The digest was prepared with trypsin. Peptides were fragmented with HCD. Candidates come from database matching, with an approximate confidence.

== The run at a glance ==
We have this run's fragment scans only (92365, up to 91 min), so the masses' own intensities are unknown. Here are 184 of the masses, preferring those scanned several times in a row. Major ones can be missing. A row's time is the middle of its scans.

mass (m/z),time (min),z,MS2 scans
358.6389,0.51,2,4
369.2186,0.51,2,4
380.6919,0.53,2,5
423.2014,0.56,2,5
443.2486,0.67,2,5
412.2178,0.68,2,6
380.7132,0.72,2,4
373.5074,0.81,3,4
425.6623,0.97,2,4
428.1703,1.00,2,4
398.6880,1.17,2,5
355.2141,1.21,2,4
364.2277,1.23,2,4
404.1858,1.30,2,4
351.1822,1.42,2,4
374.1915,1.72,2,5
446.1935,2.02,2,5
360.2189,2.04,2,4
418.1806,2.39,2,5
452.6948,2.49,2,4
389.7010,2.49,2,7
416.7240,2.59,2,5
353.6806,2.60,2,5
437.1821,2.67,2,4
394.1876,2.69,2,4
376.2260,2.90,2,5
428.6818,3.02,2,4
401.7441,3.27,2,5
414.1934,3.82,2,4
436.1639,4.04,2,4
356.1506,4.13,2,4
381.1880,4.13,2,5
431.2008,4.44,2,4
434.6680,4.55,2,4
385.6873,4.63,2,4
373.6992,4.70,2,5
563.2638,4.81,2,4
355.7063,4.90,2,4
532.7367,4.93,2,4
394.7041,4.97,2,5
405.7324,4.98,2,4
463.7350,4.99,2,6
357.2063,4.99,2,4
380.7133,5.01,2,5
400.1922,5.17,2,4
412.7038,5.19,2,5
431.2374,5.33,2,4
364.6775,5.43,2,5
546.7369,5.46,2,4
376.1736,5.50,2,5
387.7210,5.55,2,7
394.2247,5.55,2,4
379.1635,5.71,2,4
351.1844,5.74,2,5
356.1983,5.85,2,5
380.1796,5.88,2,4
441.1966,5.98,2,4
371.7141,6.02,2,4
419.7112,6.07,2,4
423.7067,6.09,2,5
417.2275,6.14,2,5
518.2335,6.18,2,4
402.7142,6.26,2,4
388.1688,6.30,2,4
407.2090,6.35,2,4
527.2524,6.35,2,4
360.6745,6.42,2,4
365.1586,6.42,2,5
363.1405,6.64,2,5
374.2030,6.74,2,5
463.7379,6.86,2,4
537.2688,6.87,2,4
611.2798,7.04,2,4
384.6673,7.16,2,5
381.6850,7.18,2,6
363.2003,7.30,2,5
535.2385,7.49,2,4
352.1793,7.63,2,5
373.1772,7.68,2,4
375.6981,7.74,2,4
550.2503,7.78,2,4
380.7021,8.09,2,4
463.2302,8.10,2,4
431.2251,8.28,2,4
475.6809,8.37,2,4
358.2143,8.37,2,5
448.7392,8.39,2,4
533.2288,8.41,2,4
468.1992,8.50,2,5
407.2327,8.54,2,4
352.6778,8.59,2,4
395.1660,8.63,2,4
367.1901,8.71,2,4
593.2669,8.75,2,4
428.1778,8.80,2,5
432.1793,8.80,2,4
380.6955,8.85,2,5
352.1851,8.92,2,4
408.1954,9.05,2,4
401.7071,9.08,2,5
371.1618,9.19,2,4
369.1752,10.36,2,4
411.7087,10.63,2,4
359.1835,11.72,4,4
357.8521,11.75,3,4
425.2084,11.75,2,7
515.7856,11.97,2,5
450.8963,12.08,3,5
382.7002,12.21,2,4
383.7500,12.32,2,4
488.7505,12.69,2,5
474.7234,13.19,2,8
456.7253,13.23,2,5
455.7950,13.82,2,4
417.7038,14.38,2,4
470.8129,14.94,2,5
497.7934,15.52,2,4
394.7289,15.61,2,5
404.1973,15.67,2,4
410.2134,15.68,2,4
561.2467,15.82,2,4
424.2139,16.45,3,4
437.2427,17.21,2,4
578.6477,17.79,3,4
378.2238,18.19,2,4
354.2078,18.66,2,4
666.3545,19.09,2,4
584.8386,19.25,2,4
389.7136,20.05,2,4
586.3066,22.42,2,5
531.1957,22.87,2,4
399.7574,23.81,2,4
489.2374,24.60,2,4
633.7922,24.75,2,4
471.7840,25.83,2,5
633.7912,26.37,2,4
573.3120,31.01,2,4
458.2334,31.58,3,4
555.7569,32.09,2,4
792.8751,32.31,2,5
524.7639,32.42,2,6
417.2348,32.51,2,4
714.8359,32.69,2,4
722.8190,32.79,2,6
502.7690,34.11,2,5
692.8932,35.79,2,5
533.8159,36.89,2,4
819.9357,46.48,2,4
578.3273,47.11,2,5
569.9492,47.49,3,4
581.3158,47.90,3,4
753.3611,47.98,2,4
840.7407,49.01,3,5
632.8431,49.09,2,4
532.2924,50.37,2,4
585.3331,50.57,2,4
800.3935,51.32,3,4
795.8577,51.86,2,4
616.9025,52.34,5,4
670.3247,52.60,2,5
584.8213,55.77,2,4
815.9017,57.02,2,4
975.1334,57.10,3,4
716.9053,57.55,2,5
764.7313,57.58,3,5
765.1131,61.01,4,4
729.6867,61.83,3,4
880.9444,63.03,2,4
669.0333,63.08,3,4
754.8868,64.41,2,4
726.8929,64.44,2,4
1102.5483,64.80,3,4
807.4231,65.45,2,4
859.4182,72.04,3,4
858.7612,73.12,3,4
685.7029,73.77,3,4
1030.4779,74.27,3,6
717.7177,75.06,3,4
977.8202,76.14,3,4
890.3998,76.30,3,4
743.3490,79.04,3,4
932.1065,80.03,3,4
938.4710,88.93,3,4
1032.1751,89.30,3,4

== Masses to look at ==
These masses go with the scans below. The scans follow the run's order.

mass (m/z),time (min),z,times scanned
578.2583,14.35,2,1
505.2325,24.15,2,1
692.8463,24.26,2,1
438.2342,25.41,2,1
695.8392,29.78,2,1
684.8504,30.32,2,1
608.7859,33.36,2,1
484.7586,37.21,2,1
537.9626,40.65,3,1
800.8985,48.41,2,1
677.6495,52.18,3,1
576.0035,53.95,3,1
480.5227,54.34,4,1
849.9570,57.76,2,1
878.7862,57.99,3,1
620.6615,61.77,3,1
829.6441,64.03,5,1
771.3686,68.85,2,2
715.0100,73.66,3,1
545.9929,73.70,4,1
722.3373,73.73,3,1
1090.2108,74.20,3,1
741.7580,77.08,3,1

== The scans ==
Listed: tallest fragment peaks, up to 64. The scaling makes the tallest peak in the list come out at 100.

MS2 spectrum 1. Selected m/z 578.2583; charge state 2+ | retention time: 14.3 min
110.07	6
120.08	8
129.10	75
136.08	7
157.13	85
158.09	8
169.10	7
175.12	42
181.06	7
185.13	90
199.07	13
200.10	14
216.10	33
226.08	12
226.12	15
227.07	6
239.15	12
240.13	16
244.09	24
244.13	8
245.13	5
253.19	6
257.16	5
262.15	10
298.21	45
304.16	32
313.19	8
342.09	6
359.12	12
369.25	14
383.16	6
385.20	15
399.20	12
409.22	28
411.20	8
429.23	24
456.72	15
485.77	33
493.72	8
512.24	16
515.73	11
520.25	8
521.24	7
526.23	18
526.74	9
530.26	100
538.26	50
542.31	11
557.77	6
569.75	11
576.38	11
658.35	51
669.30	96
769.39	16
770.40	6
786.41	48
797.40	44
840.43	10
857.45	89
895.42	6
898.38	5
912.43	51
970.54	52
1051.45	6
Proposed peptides:
1. NEDKMEFSR (firm)
Peak identities: 669.30 -> y5 | 912.43 -> y7 | 538.26 -> y4 | 797.40 -> y6 | 175.12 -> y1 | 216.10 -> a2 | 409.22 -> y3 | 244.09 -> b2 | 512.24 -> y8-H2O^2+ | 456.72 -> y7^2+ | 359.12 -> b3 | 226.08 -> b2-H2O | 399.20 -> y6^2+ | 569.75 -> p-NH3^2+ | 262.15 -> y2 | 158.09 -> y1-NH3 | 520.25 -> y4-H2O | 120.08 -> Imm-F | 521.24 -> y8^2+ | 342.09 -> b3-NH3 | 227.07 -> b2-NH3 | 245.13 -> y2-NH3
Probably mixed in: ALLAQKPEER [z=2] - 185.13 -> b2 | 298.21 -> b3 | 304.16 -> y2 | 369.25 -> b4 | 530.26 -> y4 | 658.35 -> y5 | 786.41 -> y6 | 857.45 -> y7 | 970.54 -> y8

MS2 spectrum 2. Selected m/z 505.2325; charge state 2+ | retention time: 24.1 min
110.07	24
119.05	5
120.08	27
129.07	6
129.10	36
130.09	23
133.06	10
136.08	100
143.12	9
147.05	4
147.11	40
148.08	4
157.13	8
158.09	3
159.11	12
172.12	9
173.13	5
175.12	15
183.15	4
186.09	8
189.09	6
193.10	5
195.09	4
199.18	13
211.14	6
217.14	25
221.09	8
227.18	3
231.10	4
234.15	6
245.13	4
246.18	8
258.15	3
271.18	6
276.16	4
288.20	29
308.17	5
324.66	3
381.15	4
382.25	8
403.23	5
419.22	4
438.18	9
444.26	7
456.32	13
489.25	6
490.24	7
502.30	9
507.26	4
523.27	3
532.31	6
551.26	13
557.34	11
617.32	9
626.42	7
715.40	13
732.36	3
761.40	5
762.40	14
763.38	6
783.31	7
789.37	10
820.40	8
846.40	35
Proposed peptides:
1. YGGDDVDLR (fair)
Peak identities: 136.08 -> Imm-Y | 846.40 -> y8 | 288.20 -> y2 | 175.12 -> y1 | 789.37 -> y7 | 617.32 -> y5 | 502.30 -> y4 | 221.09 -> b2 | 271.18 -> y2-NH3 | 403.23 -> y3 | 193.10 -> a2 | 158.09 -> y1-NH3 | 732.36 -> y6

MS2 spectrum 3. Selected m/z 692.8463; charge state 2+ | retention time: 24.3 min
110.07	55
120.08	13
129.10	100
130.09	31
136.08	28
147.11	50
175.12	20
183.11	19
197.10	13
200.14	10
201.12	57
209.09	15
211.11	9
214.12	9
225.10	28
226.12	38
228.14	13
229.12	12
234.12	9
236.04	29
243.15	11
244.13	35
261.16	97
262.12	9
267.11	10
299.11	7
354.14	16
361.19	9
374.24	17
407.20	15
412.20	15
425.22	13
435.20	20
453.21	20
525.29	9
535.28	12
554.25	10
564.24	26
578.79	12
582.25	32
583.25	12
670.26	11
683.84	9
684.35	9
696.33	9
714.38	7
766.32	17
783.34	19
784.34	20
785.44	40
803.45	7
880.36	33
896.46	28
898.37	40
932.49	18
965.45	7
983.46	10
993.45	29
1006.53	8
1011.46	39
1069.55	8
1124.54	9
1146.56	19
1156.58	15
Proposed peptides:
1. EVSHEW[Oxidation]NLINK (good)
Peak identities: 129.10 -> y1-H2O | 261.16 -> y2 | 201.12 -> a2 | 110.07 -> Imm-H | 147.11 -> y1 | 898.37 -> b7 | 1011.46 -> b8 | 244.13 -> y2-NH3 | 880.36 -> b7-H2O | 582.25 -> b5 | 130.09 -> y1-NH3 | 993.45 -> b8-H2O | 225.10 -> internal-SH | 564.24 -> b5-H2O | 784.34 -> b6 | 435.20 -> b4-H2O | 453.21 -> b4 | 932.49 -> y7 | 374.24 -> y3 | 766.32 -> b6-H2O | 354.14 -> internal-SHE | 1156.58 -> y9 | 228.14 -> internal-NL | 425.22 -> a4 | 197.10 -> internal-SH-CO | 535.28 -> y8^2+ | 578.79 -> y9^2+ | 229.12 -> b2 | 243.15 -> y2-H2O | 200.14 -> internal-NL-CO | 983.46 -> a8 | 267.11 -> internal-HE | 211.11 -> b2-H2O | 683.84 -> p-H2O^2+ | 1124.54 -> b9 | 1069.55 -> y8 | 803.45 -> y6

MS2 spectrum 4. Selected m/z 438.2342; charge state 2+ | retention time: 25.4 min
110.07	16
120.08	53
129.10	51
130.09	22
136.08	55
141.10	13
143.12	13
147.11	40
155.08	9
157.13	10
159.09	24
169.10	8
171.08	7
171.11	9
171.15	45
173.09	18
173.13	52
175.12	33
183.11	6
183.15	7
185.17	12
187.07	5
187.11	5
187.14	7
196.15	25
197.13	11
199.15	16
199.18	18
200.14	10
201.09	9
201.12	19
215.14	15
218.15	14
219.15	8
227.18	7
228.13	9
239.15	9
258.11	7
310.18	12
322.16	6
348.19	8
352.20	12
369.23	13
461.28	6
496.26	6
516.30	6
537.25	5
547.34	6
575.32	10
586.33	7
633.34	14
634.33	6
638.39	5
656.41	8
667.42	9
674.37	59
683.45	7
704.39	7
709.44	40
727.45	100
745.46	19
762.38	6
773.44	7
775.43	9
Proposed peptides: unassigned

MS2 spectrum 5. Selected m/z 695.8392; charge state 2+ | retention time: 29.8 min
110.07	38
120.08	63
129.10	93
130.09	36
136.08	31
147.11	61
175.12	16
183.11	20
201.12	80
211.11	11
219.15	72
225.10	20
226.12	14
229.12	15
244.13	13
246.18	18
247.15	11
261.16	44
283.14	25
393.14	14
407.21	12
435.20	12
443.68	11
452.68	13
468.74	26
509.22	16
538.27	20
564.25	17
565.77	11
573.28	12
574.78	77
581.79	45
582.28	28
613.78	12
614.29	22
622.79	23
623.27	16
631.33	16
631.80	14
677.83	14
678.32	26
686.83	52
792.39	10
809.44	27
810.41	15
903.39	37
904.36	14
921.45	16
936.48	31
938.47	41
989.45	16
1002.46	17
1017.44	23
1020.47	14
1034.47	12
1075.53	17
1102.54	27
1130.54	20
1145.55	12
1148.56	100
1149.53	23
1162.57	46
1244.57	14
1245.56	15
Against scan 3, the neutral mass is about 5.99 Da heavier. Shared peaks include scan 3's b2, y1 and y2. Moved by the same mass: scan 3's b7 to 904.36, b8 to 1017.44, b9 to 1130.54, y7 to 938.47, y8 to 1075.53.
Proposed peptides:
1. EVSHEWNLINK and a sodium ion in place of a proton (+21.982 Da), position not fixed by the fragments (good)
Peak identities: 129.10 -> y1-H2O | 201.12 -> a2 | 147.11 -> y1 | 686.83 -> p-H2O^2+ | 1162.57 -> y9 | 581.79 -> y9^2+ | 261.16 -> y2 | 938.47 -> y7 | 110.07 -> Imm-H | 130.09 -> y1-NH3 | 1102.54 -> a9 | 622.79 -> b10^2+ | 1017.44 -> b8 | 1130.54 -> b9 | 538.27 -> y8^2+ | 225.10 -> internal-SH | 1075.53 -> y8 | 509.22 -> b8^2+ | 989.45 -> a8 | 631.33 -> y10^2+ | 921.45 -> y7-NH3 | 229.12 -> b2 | 1244.57 -> b10 | 904.36 -> b7 | 452.68 -> b7^2+ | 244.13 -> y2-NH3 | 573.28 -> y9-NH3^2+ | 613.78 -> b10-H2O^2+ | 435.20 -> b4-H2O | 1145.55 -> y9-NH3 | 565.77 -> b9^2+ | 443.68 -> b7-H2O^2+ | 211.11 -> b2-H2O

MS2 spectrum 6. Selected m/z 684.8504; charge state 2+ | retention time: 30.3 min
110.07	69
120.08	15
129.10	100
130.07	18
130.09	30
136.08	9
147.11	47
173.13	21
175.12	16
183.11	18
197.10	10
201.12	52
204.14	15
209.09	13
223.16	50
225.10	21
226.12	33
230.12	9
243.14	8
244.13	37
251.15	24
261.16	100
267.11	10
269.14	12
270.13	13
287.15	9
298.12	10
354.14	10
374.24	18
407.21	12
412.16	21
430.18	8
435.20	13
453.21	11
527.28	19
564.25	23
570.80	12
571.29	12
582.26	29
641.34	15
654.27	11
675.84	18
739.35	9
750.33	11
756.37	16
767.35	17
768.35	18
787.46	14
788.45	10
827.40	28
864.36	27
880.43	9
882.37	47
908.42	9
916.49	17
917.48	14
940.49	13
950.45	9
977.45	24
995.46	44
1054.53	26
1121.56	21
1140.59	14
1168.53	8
Against scan 3, this peptide measures about 15.99 Da lighter. The peaks in common include that scan's b4, b5, y1, y2 and y3. Shifted by that mass, divided by the ion's charge: scan 3's b7 to 882.37, b8 to 995.46, y6 to 787.46, y7 to 916.49, y8^2+ to 527.28.
Proposed peptides:
1. EVSHEWNLINK (firm)
Peak identities: 129.10 -> y1-H2O | 261.16 -> y2 | 110.07 -> Imm-H | 201.12 -> a2 | 882.37 -> b7 | 147.11 -> y1 | 995.46 -> b8 | 244.13 -> y2-NH3 | 130.09 -> y1-NH3 | 582.26 -> b5 | 864.36 -> b7-H2O | 977.45 -> b8-H2O | 564.25 -> b5-H2O | 412.16 -> internal-EWN-H2O | 225.10 -> internal-SH | 527.28 -> y8^2+ | 374.24 -> y3 | 916.49 -> y7 | 787.46 -> y6 | 1140.59 -> y9 | 435.20 -> b4-H2O | 571.29 -> y9^2+ isotope | 570.80 -> y9^2+ | 453.21 -> b4 | 750.33 -> b6-H2O | 354.14 -> internal-SHE | 197.10 -> internal-SH-CO | 267.11 -> internal-HE | 430.18 -> internal-EWN

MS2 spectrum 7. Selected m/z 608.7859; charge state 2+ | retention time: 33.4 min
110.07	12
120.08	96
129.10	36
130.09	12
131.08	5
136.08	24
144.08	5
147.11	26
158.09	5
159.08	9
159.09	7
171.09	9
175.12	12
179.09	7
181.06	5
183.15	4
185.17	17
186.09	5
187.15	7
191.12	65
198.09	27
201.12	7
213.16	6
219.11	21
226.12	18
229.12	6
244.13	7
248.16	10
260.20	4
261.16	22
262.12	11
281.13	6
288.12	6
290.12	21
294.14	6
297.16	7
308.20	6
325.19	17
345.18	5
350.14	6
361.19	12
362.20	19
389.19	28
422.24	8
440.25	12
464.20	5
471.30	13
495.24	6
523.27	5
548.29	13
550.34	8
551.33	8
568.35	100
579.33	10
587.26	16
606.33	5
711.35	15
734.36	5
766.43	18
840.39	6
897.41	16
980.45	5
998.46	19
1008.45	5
Proposed peptides:
1. AFTGEYWNTK (firm)
Peak identities: 120.08 -> Imm-F | 191.12 -> a2 | 129.10 -> y1-H2O | 147.11 -> y1 | 136.08 -> Imm-Y | 219.11 -> b2 | 998.46 -> y8 | 362.20 -> y3 | 897.41 -> y7 | 711.35 -> y5 | 548.29 -> y4 | 130.09 -> y1-NH3 | 248.16 -> y2 | 159.09 -> Imm-W | 840.39 -> y6 | 288.12 -> internal-TGE | 345.18 -> y3-NH3 | 464.20 -> internal-YWN | 980.45 -> y8-H2O

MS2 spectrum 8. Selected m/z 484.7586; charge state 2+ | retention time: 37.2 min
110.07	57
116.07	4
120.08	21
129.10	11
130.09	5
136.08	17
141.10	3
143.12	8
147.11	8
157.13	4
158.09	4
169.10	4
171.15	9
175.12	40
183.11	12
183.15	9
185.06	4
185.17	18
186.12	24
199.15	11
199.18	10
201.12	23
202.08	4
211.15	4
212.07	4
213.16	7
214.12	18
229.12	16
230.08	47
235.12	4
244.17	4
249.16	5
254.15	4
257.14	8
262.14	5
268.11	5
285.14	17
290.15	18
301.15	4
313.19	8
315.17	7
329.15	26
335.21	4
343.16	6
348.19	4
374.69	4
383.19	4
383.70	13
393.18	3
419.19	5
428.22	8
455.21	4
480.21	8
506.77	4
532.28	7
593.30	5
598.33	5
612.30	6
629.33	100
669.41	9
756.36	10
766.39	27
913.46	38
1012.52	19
Proposed peptides:
1. VLYLSMDK (good)
Peak identities: 185.17 -> a2 | 136.08 -> Imm-Y | 129.10 -> y1-H2O | 756.36 -> y6 | 480.21 -> y4 | 147.11 -> y1 | 213.16 -> b2 | 262.14 -> y2 | 593.30 -> y5 | 130.09 -> y1-NH3 | 393.18 -> y3
Probably mixed in: IDNVVFHPIEDR [z=3] - 175.12 -> y1 | 229.12 -> b2 | 290.15 -> y2 | 343.16 -> b3 | 419.19 -> y3 | 532.28 -> y4 | 629.33 -> y5 | 766.39 -> y6 | 913.46 -> y7 | 1012.52 -> y8

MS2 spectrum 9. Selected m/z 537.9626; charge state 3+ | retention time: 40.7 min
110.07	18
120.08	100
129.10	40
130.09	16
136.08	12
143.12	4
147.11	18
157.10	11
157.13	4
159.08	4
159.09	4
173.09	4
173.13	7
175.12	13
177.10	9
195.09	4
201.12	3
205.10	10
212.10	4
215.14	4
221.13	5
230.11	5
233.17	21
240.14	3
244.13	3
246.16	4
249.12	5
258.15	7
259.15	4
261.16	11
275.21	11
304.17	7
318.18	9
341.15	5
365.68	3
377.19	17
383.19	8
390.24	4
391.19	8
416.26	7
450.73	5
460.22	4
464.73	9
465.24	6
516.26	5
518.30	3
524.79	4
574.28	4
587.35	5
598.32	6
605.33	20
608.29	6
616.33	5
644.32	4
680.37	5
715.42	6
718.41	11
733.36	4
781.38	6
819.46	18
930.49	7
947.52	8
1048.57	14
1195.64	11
Proposed peptides:
1. VGFIFTQTISQDKK (firm)
Peak identities: 120.08 -> Imm-F | 129.10 -> a2 | 233.17 -> internal-FI-CO | 605.33 -> y5 | 819.46 -> y7 | 147.11 -> y1 | 130.09 -> y1-NH3 | 1048.57 -> y9 | 1195.64 -> y10 | 275.21 -> y2 | 718.41 -> y6 | 157.10 -> b2 | 261.16 -> internal-FI | 205.10 -> internal-GF | 318.18 -> internal-GFI | 177.10 -> internal-GF-CO | 947.52 -> y8 | 930.49 -> y8-NH3 | 304.17 -> b3 | 173.13 -> internal-IS-CO | 598.32 -> y10^2+ | 230.11 -> internal-TQ | 249.12 -> internal-FT | 221.13 -> internal-FT-CO | 215.14 -> internal-TI | 212.10 -> internal-TQ-H2O | 390.24 -> y3 | 524.79 -> y9^2+ | 244.13 -> internal-DK | 201.12 -> internal-IS | 518.30 -> y4

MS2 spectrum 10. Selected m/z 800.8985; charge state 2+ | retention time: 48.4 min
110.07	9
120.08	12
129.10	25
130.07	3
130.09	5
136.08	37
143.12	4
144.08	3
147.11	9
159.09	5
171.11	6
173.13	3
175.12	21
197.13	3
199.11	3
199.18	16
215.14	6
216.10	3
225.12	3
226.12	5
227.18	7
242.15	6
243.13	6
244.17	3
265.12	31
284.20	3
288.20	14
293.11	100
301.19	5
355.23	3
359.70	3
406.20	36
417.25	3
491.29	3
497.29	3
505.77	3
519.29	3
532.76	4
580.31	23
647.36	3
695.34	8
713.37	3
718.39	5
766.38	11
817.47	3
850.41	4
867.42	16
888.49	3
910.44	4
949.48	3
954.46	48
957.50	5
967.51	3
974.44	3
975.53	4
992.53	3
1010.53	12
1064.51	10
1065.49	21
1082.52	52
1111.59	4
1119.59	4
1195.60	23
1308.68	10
Proposed peptides:
1. YELIQSTADYEIR (firm)
Peak identities: 293.11 -> b2 | 1082.52 -> y9 | 954.46 -> y8 | 136.08 -> Imm-Y | 406.20 -> b3 | 265.12 -> a2 | 1195.60 -> y10 | 580.31 -> y4 | 175.12 -> y1 | 1065.49 -> y9-NH3 | 199.18 -> internal-LI-CO | 867.42 -> y7 | 288.20 -> y2 | 766.38 -> y6 | 1308.68 -> y11 | 1064.51 -> y9-H2O | 695.34 -> y5 | 227.18 -> internal-LI | 215.14 -> internal-EL-CO | 242.15 -> internal-IQ | 243.13 -> internal-EL | 532.76 -> y9-H2O^2+ | 519.29 -> b4 | 225.12 -> internal-EL-H2O | 216.10 -> internal-QS | 417.25 -> y3

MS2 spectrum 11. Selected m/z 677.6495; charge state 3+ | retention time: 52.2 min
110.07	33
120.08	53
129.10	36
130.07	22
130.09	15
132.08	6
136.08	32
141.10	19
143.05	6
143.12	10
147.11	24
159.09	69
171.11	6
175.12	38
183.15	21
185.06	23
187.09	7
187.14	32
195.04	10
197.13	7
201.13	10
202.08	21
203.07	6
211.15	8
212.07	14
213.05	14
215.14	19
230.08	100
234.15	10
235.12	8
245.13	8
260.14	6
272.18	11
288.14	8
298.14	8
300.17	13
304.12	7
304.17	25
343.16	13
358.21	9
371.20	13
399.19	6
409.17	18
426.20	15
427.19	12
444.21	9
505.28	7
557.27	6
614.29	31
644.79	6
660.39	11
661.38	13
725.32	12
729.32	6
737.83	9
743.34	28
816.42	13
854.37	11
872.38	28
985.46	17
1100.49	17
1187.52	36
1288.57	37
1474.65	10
Proposed peptides:
1. DNLTLWTSDLEEGGEHSK (firm)
Peak identities: 230.08 -> b2 | 159.09 -> Imm-W | 1288.57 -> y12 | 129.10 -> y1-H2O | 1187.52 -> y11 | 110.07 -> Imm-H | 187.14 -> internal-LT-CO | 614.29 -> y6 | 743.34 -> y7 | 872.38 -> y8 | 147.11 -> y1 | 185.06 -> internal-SD-H2O | 202.08 -> a2 | 215.14 -> internal-LT | 1100.49 -> y10 | 985.46 -> y9 | 130.09 -> y1-NH3 | 426.20 -> b4-H2O | 213.05 -> b2-NH3 | 212.07 -> b2-H2O | 343.16 -> b3 | 300.17 -> internal-LW | 371.20 -> y3 | 427.19 -> b4-NH3 | 725.32 -> y7-H2O | 854.37 -> y8-H2O | 272.18 -> internal-LW-CO | 234.15 -> y2 | 737.83 -> y13^2+ | 444.21 -> b4 | 288.14 -> internal-WT | 197.13 -> internal-LT-H2O | 304.12 -> internal-TSD | 729.32 -> y13-NH3^2+ | 203.07 -> internal-SD | 260.14 -> internal-WT-CO | 644.79 -> y12^2+ | 557.27 -> y5

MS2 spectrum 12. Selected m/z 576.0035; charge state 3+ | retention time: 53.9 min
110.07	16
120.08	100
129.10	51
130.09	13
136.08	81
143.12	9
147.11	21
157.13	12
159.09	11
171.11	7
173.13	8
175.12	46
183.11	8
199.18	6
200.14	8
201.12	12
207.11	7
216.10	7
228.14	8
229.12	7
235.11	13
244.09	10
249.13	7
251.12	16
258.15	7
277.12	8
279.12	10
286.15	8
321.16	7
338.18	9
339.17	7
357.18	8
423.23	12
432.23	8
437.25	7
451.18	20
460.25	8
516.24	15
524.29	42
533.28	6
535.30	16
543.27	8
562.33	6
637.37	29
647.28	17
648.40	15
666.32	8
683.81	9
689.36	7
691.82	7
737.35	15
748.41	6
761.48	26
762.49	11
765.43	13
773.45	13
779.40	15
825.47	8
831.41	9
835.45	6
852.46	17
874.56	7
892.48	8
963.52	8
Proposed peptides:
1. GLQHVILLSQLSVYR (firm)
Peak identities: 136.08 -> Imm-Y | 175.12 -> y1 | 524.29 -> y4 | 637.37 -> y5 | 761.48 -> b7 | 852.46 -> y7 | 535.30 -> b5 | 110.07 -> Imm-H | 765.43 -> y6 | 338.18 -> y2 | 143.12 -> a2 | 437.25 -> y3 | 171.11 -> b2 | 321.16 -> y2-NH3 | 874.56 -> b8 | 835.45 -> y7-NH3 | 748.41 -> y6-NH3

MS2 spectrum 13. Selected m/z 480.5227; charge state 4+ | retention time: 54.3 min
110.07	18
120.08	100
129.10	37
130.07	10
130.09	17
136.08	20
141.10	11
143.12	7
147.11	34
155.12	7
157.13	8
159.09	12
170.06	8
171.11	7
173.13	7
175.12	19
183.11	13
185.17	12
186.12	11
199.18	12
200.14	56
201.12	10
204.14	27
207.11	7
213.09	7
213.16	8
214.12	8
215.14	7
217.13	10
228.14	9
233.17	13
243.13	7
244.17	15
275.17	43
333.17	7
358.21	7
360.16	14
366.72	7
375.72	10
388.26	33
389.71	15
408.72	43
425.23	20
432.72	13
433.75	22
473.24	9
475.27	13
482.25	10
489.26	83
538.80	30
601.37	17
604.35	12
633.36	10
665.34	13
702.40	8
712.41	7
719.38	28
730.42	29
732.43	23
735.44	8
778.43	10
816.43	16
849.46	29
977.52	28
Proposed peptides:
1. IHREEIAQVLENVIAGK (firm)
Peak identities: 489.26 -> b8^2+ | 200.14 -> internal-QV-CO | 275.17 -> y3 | 129.10 -> y1-H2O | 147.11 -> y1 | 388.26 -> y4 | 538.80 -> b9^2+ | 849.46 -> b7 | 977.52 -> b8 | 204.14 -> y2 | 425.23 -> b7^2+ | 110.07 -> Imm-H | 601.37 -> y6 | 130.09 -> y1-NH3 | 244.17 -> y5^2+ | 389.71 -> b6^2+ | 665.34 -> b5 | 185.17 -> internal-VL-CO | 186.12 -> y2-H2O | 778.43 -> b6 | 228.14 -> internal-QV | 213.16 -> internal-VL | 214.12 -> internal-NV | 333.17 -> b5^2+ | 243.13 -> internal-EI | 215.14 -> internal-EI-CO

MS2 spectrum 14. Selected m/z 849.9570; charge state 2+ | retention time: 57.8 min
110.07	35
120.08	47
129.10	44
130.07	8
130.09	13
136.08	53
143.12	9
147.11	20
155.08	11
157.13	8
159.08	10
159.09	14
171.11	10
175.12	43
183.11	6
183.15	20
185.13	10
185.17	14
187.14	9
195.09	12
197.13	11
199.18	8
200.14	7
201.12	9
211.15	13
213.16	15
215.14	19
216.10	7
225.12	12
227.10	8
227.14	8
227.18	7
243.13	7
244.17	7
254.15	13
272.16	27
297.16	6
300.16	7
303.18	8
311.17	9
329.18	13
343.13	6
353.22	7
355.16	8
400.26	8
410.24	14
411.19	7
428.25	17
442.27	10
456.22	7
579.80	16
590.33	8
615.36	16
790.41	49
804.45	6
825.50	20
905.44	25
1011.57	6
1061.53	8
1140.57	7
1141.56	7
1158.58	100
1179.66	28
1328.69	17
Proposed peptides:
1. SALVGLPGVN[Deamidated]GLSTEQR (firm)
Peak identities: 1158.58 -> y11 | 790.41 -> y7 | 175.12 -> y1 | 272.16 -> b3 | 905.44 -> y8 | 428.25 -> b5 | 1328.69 -> y13 | 579.80 -> y11^2+ | 410.24 -> b5-H2O | 254.15 -> b3-H2O | 159.08 -> b2 | 1061.53 -> y10 | 400.26 -> a5 | 303.18 -> y2 | 353.22 -> b4-H2O | 244.17 -> a3 | 1141.56 -> y11-NH3 | 1140.57 -> y11-H2O

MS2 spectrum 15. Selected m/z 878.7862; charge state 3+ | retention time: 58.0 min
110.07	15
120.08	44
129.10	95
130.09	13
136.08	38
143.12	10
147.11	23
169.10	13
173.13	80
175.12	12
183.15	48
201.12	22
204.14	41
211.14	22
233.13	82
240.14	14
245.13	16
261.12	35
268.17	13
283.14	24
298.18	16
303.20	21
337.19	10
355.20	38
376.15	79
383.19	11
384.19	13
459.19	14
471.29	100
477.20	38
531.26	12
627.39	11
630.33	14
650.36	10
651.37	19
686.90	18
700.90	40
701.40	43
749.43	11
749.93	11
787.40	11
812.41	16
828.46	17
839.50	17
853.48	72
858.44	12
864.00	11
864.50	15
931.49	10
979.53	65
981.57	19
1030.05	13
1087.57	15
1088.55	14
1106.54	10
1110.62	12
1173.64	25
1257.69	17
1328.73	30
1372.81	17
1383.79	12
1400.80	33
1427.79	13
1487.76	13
Proposed peptides:
1. SLPYDTPGQTFVAFEKPEGVPAVGK (firm)
Peak identities: 471.29 -> y5 | 129.10 -> y1-H2O | 173.13 -> a2 | 376.15 -> internal-PYD | 853.48 -> y9 | 979.53 -> y19^2+ | 120.08 -> Imm-F | 204.14 -> y2 | 355.20 -> internal-EKP | 136.08 -> Imm-Y | 477.20 -> internal-PYDT | 1328.73 -> y13 | 283.14 -> internal-PGQ | 147.11 -> y1 | 201.12 -> b2 | 303.20 -> y3 | 981.57 -> y10 | 1257.69 -> y12 | 298.18 -> b3 | 1087.57 -> y21^2+ | 630.33 -> internal-PGQTFV | 384.19 -> internal-TPGQ | 1030.05 -> y20^2+ | 1427.79 -> y14 | 130.09 -> y1-NH3 | 268.17 -> internal-VPA | 1110.62 -> y11 | 531.26 -> internal-PGQTF | 627.39 -> y7 | 383.19 -> internal-PEGV | 337.19 -> internal-EKP-H2O

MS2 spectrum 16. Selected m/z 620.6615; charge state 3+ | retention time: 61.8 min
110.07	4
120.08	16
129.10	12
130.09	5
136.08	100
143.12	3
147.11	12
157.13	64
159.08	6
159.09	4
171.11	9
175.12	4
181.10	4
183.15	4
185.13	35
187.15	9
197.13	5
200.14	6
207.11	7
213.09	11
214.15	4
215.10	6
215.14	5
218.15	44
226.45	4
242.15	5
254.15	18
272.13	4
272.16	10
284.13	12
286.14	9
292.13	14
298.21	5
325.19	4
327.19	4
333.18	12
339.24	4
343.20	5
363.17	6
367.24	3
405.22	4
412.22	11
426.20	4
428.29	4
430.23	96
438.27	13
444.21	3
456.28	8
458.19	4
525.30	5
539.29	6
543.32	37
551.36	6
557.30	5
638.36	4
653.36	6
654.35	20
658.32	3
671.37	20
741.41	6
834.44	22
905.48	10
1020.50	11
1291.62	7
Proposed peptides:
1. AIIGTIGDVDAYQLPDAK (firm)
Peak identities: 136.08 -> Imm-Y | 430.23 -> y4 | 157.13 -> a2 | 218.15 -> y2 | 543.32 -> y5 | 185.13 -> b2 | 834.44 -> y7 | 671.37 -> y6 | 654.35 -> y6-NH3 | 292.13 -> internal-YQ | 438.27 -> b5-H2O | 147.11 -> y1 | 284.13 -> internal-PDA | 129.10 -> y1-H2O | 333.18 -> y3 | 213.09 -> internal-PD | 1020.50 -> y9 | 412.22 -> y4-H2O | 905.48 -> y8 | 272.16 -> y5^2+ | 171.11 -> internal-IG | 187.15 -> internal-TI-CO | 286.14 -> internal-IGD | 456.28 -> b5 | 1291.62 -> y12 | 741.41 -> b8 | 215.10 -> internal-DV | 200.14 -> y2-H2O | 551.36 -> b6-H2O | 653.36 -> y6-H2O | 159.08 -> internal-GT | 215.14 -> internal-TI | 298.21 -> b3 | 242.15 -> internal-QL | 130.09 -> y1-NH3 | 525.30 -> y5-H2O | 197.13 -> internal-TI-H2O | 214.15 -> internal-QL-CO | 327.19 -> y6-H2O^2+ | 272.13 -> internal-GDV | 143.12 -> internal-IG-CO

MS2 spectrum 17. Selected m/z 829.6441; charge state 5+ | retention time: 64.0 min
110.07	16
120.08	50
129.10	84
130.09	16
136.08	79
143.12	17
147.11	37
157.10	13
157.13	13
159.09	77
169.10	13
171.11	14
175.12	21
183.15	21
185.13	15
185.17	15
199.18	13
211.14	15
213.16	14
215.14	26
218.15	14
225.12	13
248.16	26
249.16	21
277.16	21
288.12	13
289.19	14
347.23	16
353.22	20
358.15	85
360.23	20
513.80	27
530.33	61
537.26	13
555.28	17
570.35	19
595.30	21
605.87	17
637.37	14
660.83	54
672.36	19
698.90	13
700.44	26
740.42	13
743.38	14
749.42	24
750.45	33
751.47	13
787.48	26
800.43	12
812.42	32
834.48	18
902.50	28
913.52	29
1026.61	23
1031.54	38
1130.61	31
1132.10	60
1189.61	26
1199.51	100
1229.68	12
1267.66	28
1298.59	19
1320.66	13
Proposed peptides: unknown

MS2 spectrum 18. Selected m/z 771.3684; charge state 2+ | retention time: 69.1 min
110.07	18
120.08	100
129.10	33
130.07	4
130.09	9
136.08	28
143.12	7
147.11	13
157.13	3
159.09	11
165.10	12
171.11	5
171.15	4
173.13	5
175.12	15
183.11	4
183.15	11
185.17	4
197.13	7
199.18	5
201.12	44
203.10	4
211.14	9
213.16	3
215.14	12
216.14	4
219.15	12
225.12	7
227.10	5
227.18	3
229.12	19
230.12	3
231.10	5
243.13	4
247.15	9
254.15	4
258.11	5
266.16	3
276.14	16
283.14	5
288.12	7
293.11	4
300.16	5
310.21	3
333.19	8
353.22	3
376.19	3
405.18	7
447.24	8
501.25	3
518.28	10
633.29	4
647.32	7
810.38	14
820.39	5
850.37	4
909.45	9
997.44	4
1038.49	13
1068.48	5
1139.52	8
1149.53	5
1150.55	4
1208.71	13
Proposed peptides:
1. DIFQEVYEANWK (firm)
Peak identities: 120.08 -> Imm-F | 201.12 -> a2 | 129.10 -> y1-H2O | 136.08 -> Imm-Y | 229.12 -> b2 | 276.14 -> internal-FQ | 810.38 -> y6 | 1038.49 -> y8 | 147.11 -> y1 | 159.09 -> Imm-W | 518.28 -> y4 | 909.45 -> y7 | 130.09 -> y1-NH3 | 333.19 -> y2 | 447.24 -> y3 | 647.32 -> y5 | 405.18 -> internal-FQE | 258.11 -> internal-QE | 1149.53 -> y9-NH3 | 293.11 -> internal-YE | 633.29 -> b5 | 501.25 -> y4-NH3 | 376.19 -> b3

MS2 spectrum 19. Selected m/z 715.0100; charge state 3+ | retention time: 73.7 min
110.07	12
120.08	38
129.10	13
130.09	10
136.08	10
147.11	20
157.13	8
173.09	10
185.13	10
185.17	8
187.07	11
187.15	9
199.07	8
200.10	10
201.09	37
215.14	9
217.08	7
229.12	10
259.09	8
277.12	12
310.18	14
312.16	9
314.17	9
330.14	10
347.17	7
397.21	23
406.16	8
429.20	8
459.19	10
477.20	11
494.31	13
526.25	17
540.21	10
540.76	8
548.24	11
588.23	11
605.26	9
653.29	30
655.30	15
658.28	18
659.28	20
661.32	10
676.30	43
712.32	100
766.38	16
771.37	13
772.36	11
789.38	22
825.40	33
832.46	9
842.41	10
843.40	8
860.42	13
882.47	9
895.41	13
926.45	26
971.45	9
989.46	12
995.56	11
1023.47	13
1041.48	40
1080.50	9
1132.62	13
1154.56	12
Proposed peptides:
1. QAFEEAIAELDTLGEESYK (firm)
Peak identities: 712.32 -> y6 | 676.30 -> b6 | 1041.48 -> y9 | 120.08 -> Imm-F | 201.09 -> internal-EA | 825.40 -> y7 | 926.45 -> y8 | 397.21 -> y3 | 789.38 -> b7 | 147.11 -> y1 | 659.28 -> b6-NH3 | 658.28 -> b6-H2O | 526.25 -> y4 | 655.30 -> y5 | 310.18 -> y2 | 860.42 -> b8 | 129.10 -> y1-H2O | 771.37 -> b7-H2O | 1023.47 -> y9-H2O | 989.46 -> b9 | 277.12 -> internal-FE | 1154.56 -> y10 | 588.23 -> b5-NH3 | 477.20 -> internal-AFEE | 187.07 -> internal-GE | 173.09 -> internal-EA-CO | 459.19 -> b4-NH3 | 130.09 -> y1-NH3 | 185.13 -> internal-AI | 200.10 -> b2 | 229.12 -> internal-LD | 136.08 -> Imm-Y | 842.41 -> b8-H2O | 215.14 -> internal-TL | 187.15 -> internal-TL-CO | 971.45 -> b9-H2O | 605.26 -> b5 | 314.17 -> internal-EAI | 157.13 -> internal-AI-CO | 199.07 -> internal-DT-H2O | 843.40 -> b8-NH3 | 429.20 -> internal-AELD | 406.16 -> internal-FEE | 259.09 -> internal-EE | 217.08 -> internal-DT | 347.17 -> b3

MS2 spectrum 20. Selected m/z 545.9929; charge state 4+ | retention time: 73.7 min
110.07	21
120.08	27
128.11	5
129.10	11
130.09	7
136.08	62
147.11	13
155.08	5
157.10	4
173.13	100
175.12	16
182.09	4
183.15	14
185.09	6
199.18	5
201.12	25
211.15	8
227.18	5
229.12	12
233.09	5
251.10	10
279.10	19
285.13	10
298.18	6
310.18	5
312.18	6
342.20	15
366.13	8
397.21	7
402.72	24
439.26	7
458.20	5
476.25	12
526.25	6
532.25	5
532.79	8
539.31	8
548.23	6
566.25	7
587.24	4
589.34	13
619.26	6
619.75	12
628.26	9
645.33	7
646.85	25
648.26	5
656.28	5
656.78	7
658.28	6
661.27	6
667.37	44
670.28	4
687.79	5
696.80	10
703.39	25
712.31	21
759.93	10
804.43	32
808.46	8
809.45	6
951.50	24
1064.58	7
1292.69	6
Proposed peptides:
1. QAFEEAIAELDTLGEESYK with a calcium ion in place of two protons (+37.947 Da); the site is not settled (tentative)
Peak identities: 136.08 -> Imm-Y | 120.08 -> Imm-F | 712.31 -> y6 | 147.11 -> y1 | 129.10 -> y1-H2O | 696.80 -> y12^2+ | 130.09 -> y1-NH3 | 397.21 -> y3 | 526.25 -> y4 | 661.27 -> y11^2+ | 658.28 -> b6-H2O | 310.18 -> y2 | 687.79 -> y12-H2O^2+ | 458.20 -> b4-H2O | 587.24 -> b5-H2O | 182.09 -> b2-H2O

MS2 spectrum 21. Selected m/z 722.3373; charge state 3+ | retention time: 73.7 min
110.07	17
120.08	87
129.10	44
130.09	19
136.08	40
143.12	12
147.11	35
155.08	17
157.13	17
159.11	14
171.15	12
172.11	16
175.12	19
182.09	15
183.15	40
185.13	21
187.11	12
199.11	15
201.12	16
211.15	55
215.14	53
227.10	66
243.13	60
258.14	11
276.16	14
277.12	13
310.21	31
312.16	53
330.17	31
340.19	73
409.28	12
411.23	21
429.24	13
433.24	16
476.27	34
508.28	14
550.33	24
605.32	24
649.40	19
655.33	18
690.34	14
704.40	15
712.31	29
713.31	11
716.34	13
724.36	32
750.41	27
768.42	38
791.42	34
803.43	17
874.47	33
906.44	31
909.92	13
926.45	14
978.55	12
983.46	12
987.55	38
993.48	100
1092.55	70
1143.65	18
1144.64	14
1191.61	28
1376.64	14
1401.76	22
Proposed peptides:
1. QAFEEAIAELDTLGEESYK, carrying a sodium ion in place of a proton (+21.982 Da) at an undetermined site (tentative)
Peak identities: 120.08 -> Imm-F | 129.10 -> y1-H2O | 136.08 -> Imm-Y | 147.11 -> y1 | 712.31 -> y6 | 130.09 -> y1-NH3 | 172.11 -> a2 | 182.09 -> b2-H2O | 199.11 -> y3^2+ | 926.45 -> y8 | 1376.64 -> y12 | 909.92 -> y16^2+ | 716.34 -> p-H2O^3+ | 983.46 -> y17^2+

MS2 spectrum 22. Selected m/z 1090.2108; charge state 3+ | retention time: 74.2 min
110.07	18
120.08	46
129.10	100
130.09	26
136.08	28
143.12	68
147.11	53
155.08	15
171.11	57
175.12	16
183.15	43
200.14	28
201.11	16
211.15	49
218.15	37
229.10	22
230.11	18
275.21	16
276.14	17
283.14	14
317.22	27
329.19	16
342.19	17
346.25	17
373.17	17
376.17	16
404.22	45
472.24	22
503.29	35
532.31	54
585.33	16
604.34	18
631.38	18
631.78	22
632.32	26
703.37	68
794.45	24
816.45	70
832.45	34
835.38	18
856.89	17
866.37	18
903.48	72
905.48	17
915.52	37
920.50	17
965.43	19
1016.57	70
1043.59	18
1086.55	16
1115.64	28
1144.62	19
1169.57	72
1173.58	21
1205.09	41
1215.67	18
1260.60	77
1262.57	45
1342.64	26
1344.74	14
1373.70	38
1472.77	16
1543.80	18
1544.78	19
Proposed peptides:
1. GIVDSLFQAPTGDGTHEAVLSSYEYVSQGLK (good)
Peak identities: 129.10 -> y1-H2O | 1260.60 -> y11 | 1169.57 -> y22^2+ | 143.12 -> a2 | 171.11 -> b2 | 532.31 -> y5 | 147.11 -> y1 | 120.08 -> Imm-F | 1205.09 -> y23^2+ | 1373.70 -> y12 | 136.08 -> Imm-Y | 317.22 -> y3 | 1342.64 -> y25^2+ | 130.09 -> y1-NH3 | 794.45 -> y7 | 472.24 -> b5 | 1173.58 -> y10 | 110.07 -> Imm-H | 631.38 -> y6 | 1543.80 -> y14 | 905.48 -> y8-H2O | 1472.77 -> y13 | 585.33 -> b6 | 1086.55 -> y9

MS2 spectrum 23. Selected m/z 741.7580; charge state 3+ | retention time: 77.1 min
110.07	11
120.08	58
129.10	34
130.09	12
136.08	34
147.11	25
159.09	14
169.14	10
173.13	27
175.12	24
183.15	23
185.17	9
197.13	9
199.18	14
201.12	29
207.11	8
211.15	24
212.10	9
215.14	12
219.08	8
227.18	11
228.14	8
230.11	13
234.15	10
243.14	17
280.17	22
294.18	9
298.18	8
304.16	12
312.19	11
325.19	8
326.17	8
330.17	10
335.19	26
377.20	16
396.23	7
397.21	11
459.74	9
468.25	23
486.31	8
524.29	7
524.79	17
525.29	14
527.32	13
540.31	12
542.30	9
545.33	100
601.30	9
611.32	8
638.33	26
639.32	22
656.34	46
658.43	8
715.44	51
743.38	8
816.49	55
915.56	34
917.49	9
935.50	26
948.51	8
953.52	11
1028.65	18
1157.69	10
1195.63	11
Proposed peptides:
1. QTLAGANPLSIELVTALT[Dehydrated]LTSK (fair)
Peak identities: 816.49 -> y8 | 715.44 -> y7 | 656.34 -> b7 | 129.10 -> y1-H2O | 915.56 -> y9 | 335.19 -> y3 | 935.50 -> b10-H2O | 638.33 -> b7-H2O | 147.11 -> y1 | 639.32 -> b7-NH3 | 280.17 -> internal-PLS-H2O | 1028.65 -> y10 | 159.09 -> y3-H2O^2+ | 230.11 -> b2 | 540.31 -> internal-PLSIE | 130.09 -> y1-NH3 | 1195.63 -> b12 | 397.21 -> b4-NH3 | 953.52 -> b10 | 330.17 -> internal-SIE | 1157.69 -> y11 | 234.15 -> y2 | 542.30 -> b6 | 212.10 -> b2-H2O | 298.18 -> internal-PLS | 325.19 -> b3-H2O | 326.17 -> b3-NH3 | 396.23 -> b4-H2O | 524.29 -> b6-H2O

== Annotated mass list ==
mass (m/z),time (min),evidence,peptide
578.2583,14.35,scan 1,NEDKMEFSR
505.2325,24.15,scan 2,YGGDDVDLR (uncertain)
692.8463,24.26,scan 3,EVSHEW[Oxidation]NLINK
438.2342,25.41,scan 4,unlabelled
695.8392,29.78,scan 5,EVSHEWNLINK with a sodium ion in place of a proton (+21.982 Da) (unlocalised)
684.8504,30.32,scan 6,EVSHEWNLINK
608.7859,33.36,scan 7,AFTGEYWNTK
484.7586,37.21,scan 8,VLYLSMDK
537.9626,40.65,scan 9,VGFIFTQTISQDKK
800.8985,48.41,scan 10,YELIQSTADYEIR
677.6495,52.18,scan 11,DNLTLWTSDLEEGGEHSK
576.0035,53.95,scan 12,GLQHVILLSQLSVYR
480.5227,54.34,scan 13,IHREEIAQVLENVIAGK
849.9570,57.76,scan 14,SALVGLPGVN[Deamidated]GLSTEQR
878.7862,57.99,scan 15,SLPYDTPGQTFVAFEKPEGVPAVGK
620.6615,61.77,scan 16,AIIGTIGDVDAYQLPDAK
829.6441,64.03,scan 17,unlabelled
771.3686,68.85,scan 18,DIFQEVYEANWK
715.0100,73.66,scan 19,QAFEEAIAELDTLGEESYK
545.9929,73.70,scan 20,"QAFEEAIAELDTLGEESYK plus a calcium ion in place of two protons (+37.947 Da), site not determined (only a guess)"
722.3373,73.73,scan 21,"QAFEEAIAELDTLGEESYK, carrying a sodium ion in place of a proton (+21.982 Da) at an undetermined site (only a guess)"
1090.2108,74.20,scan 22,GIVDSLFQAPTGDGTHEAVLSSYEYVSQGLK
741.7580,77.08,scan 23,QTLAGANPLSIELVTALT[Dehydrated]LTSK (uncertain)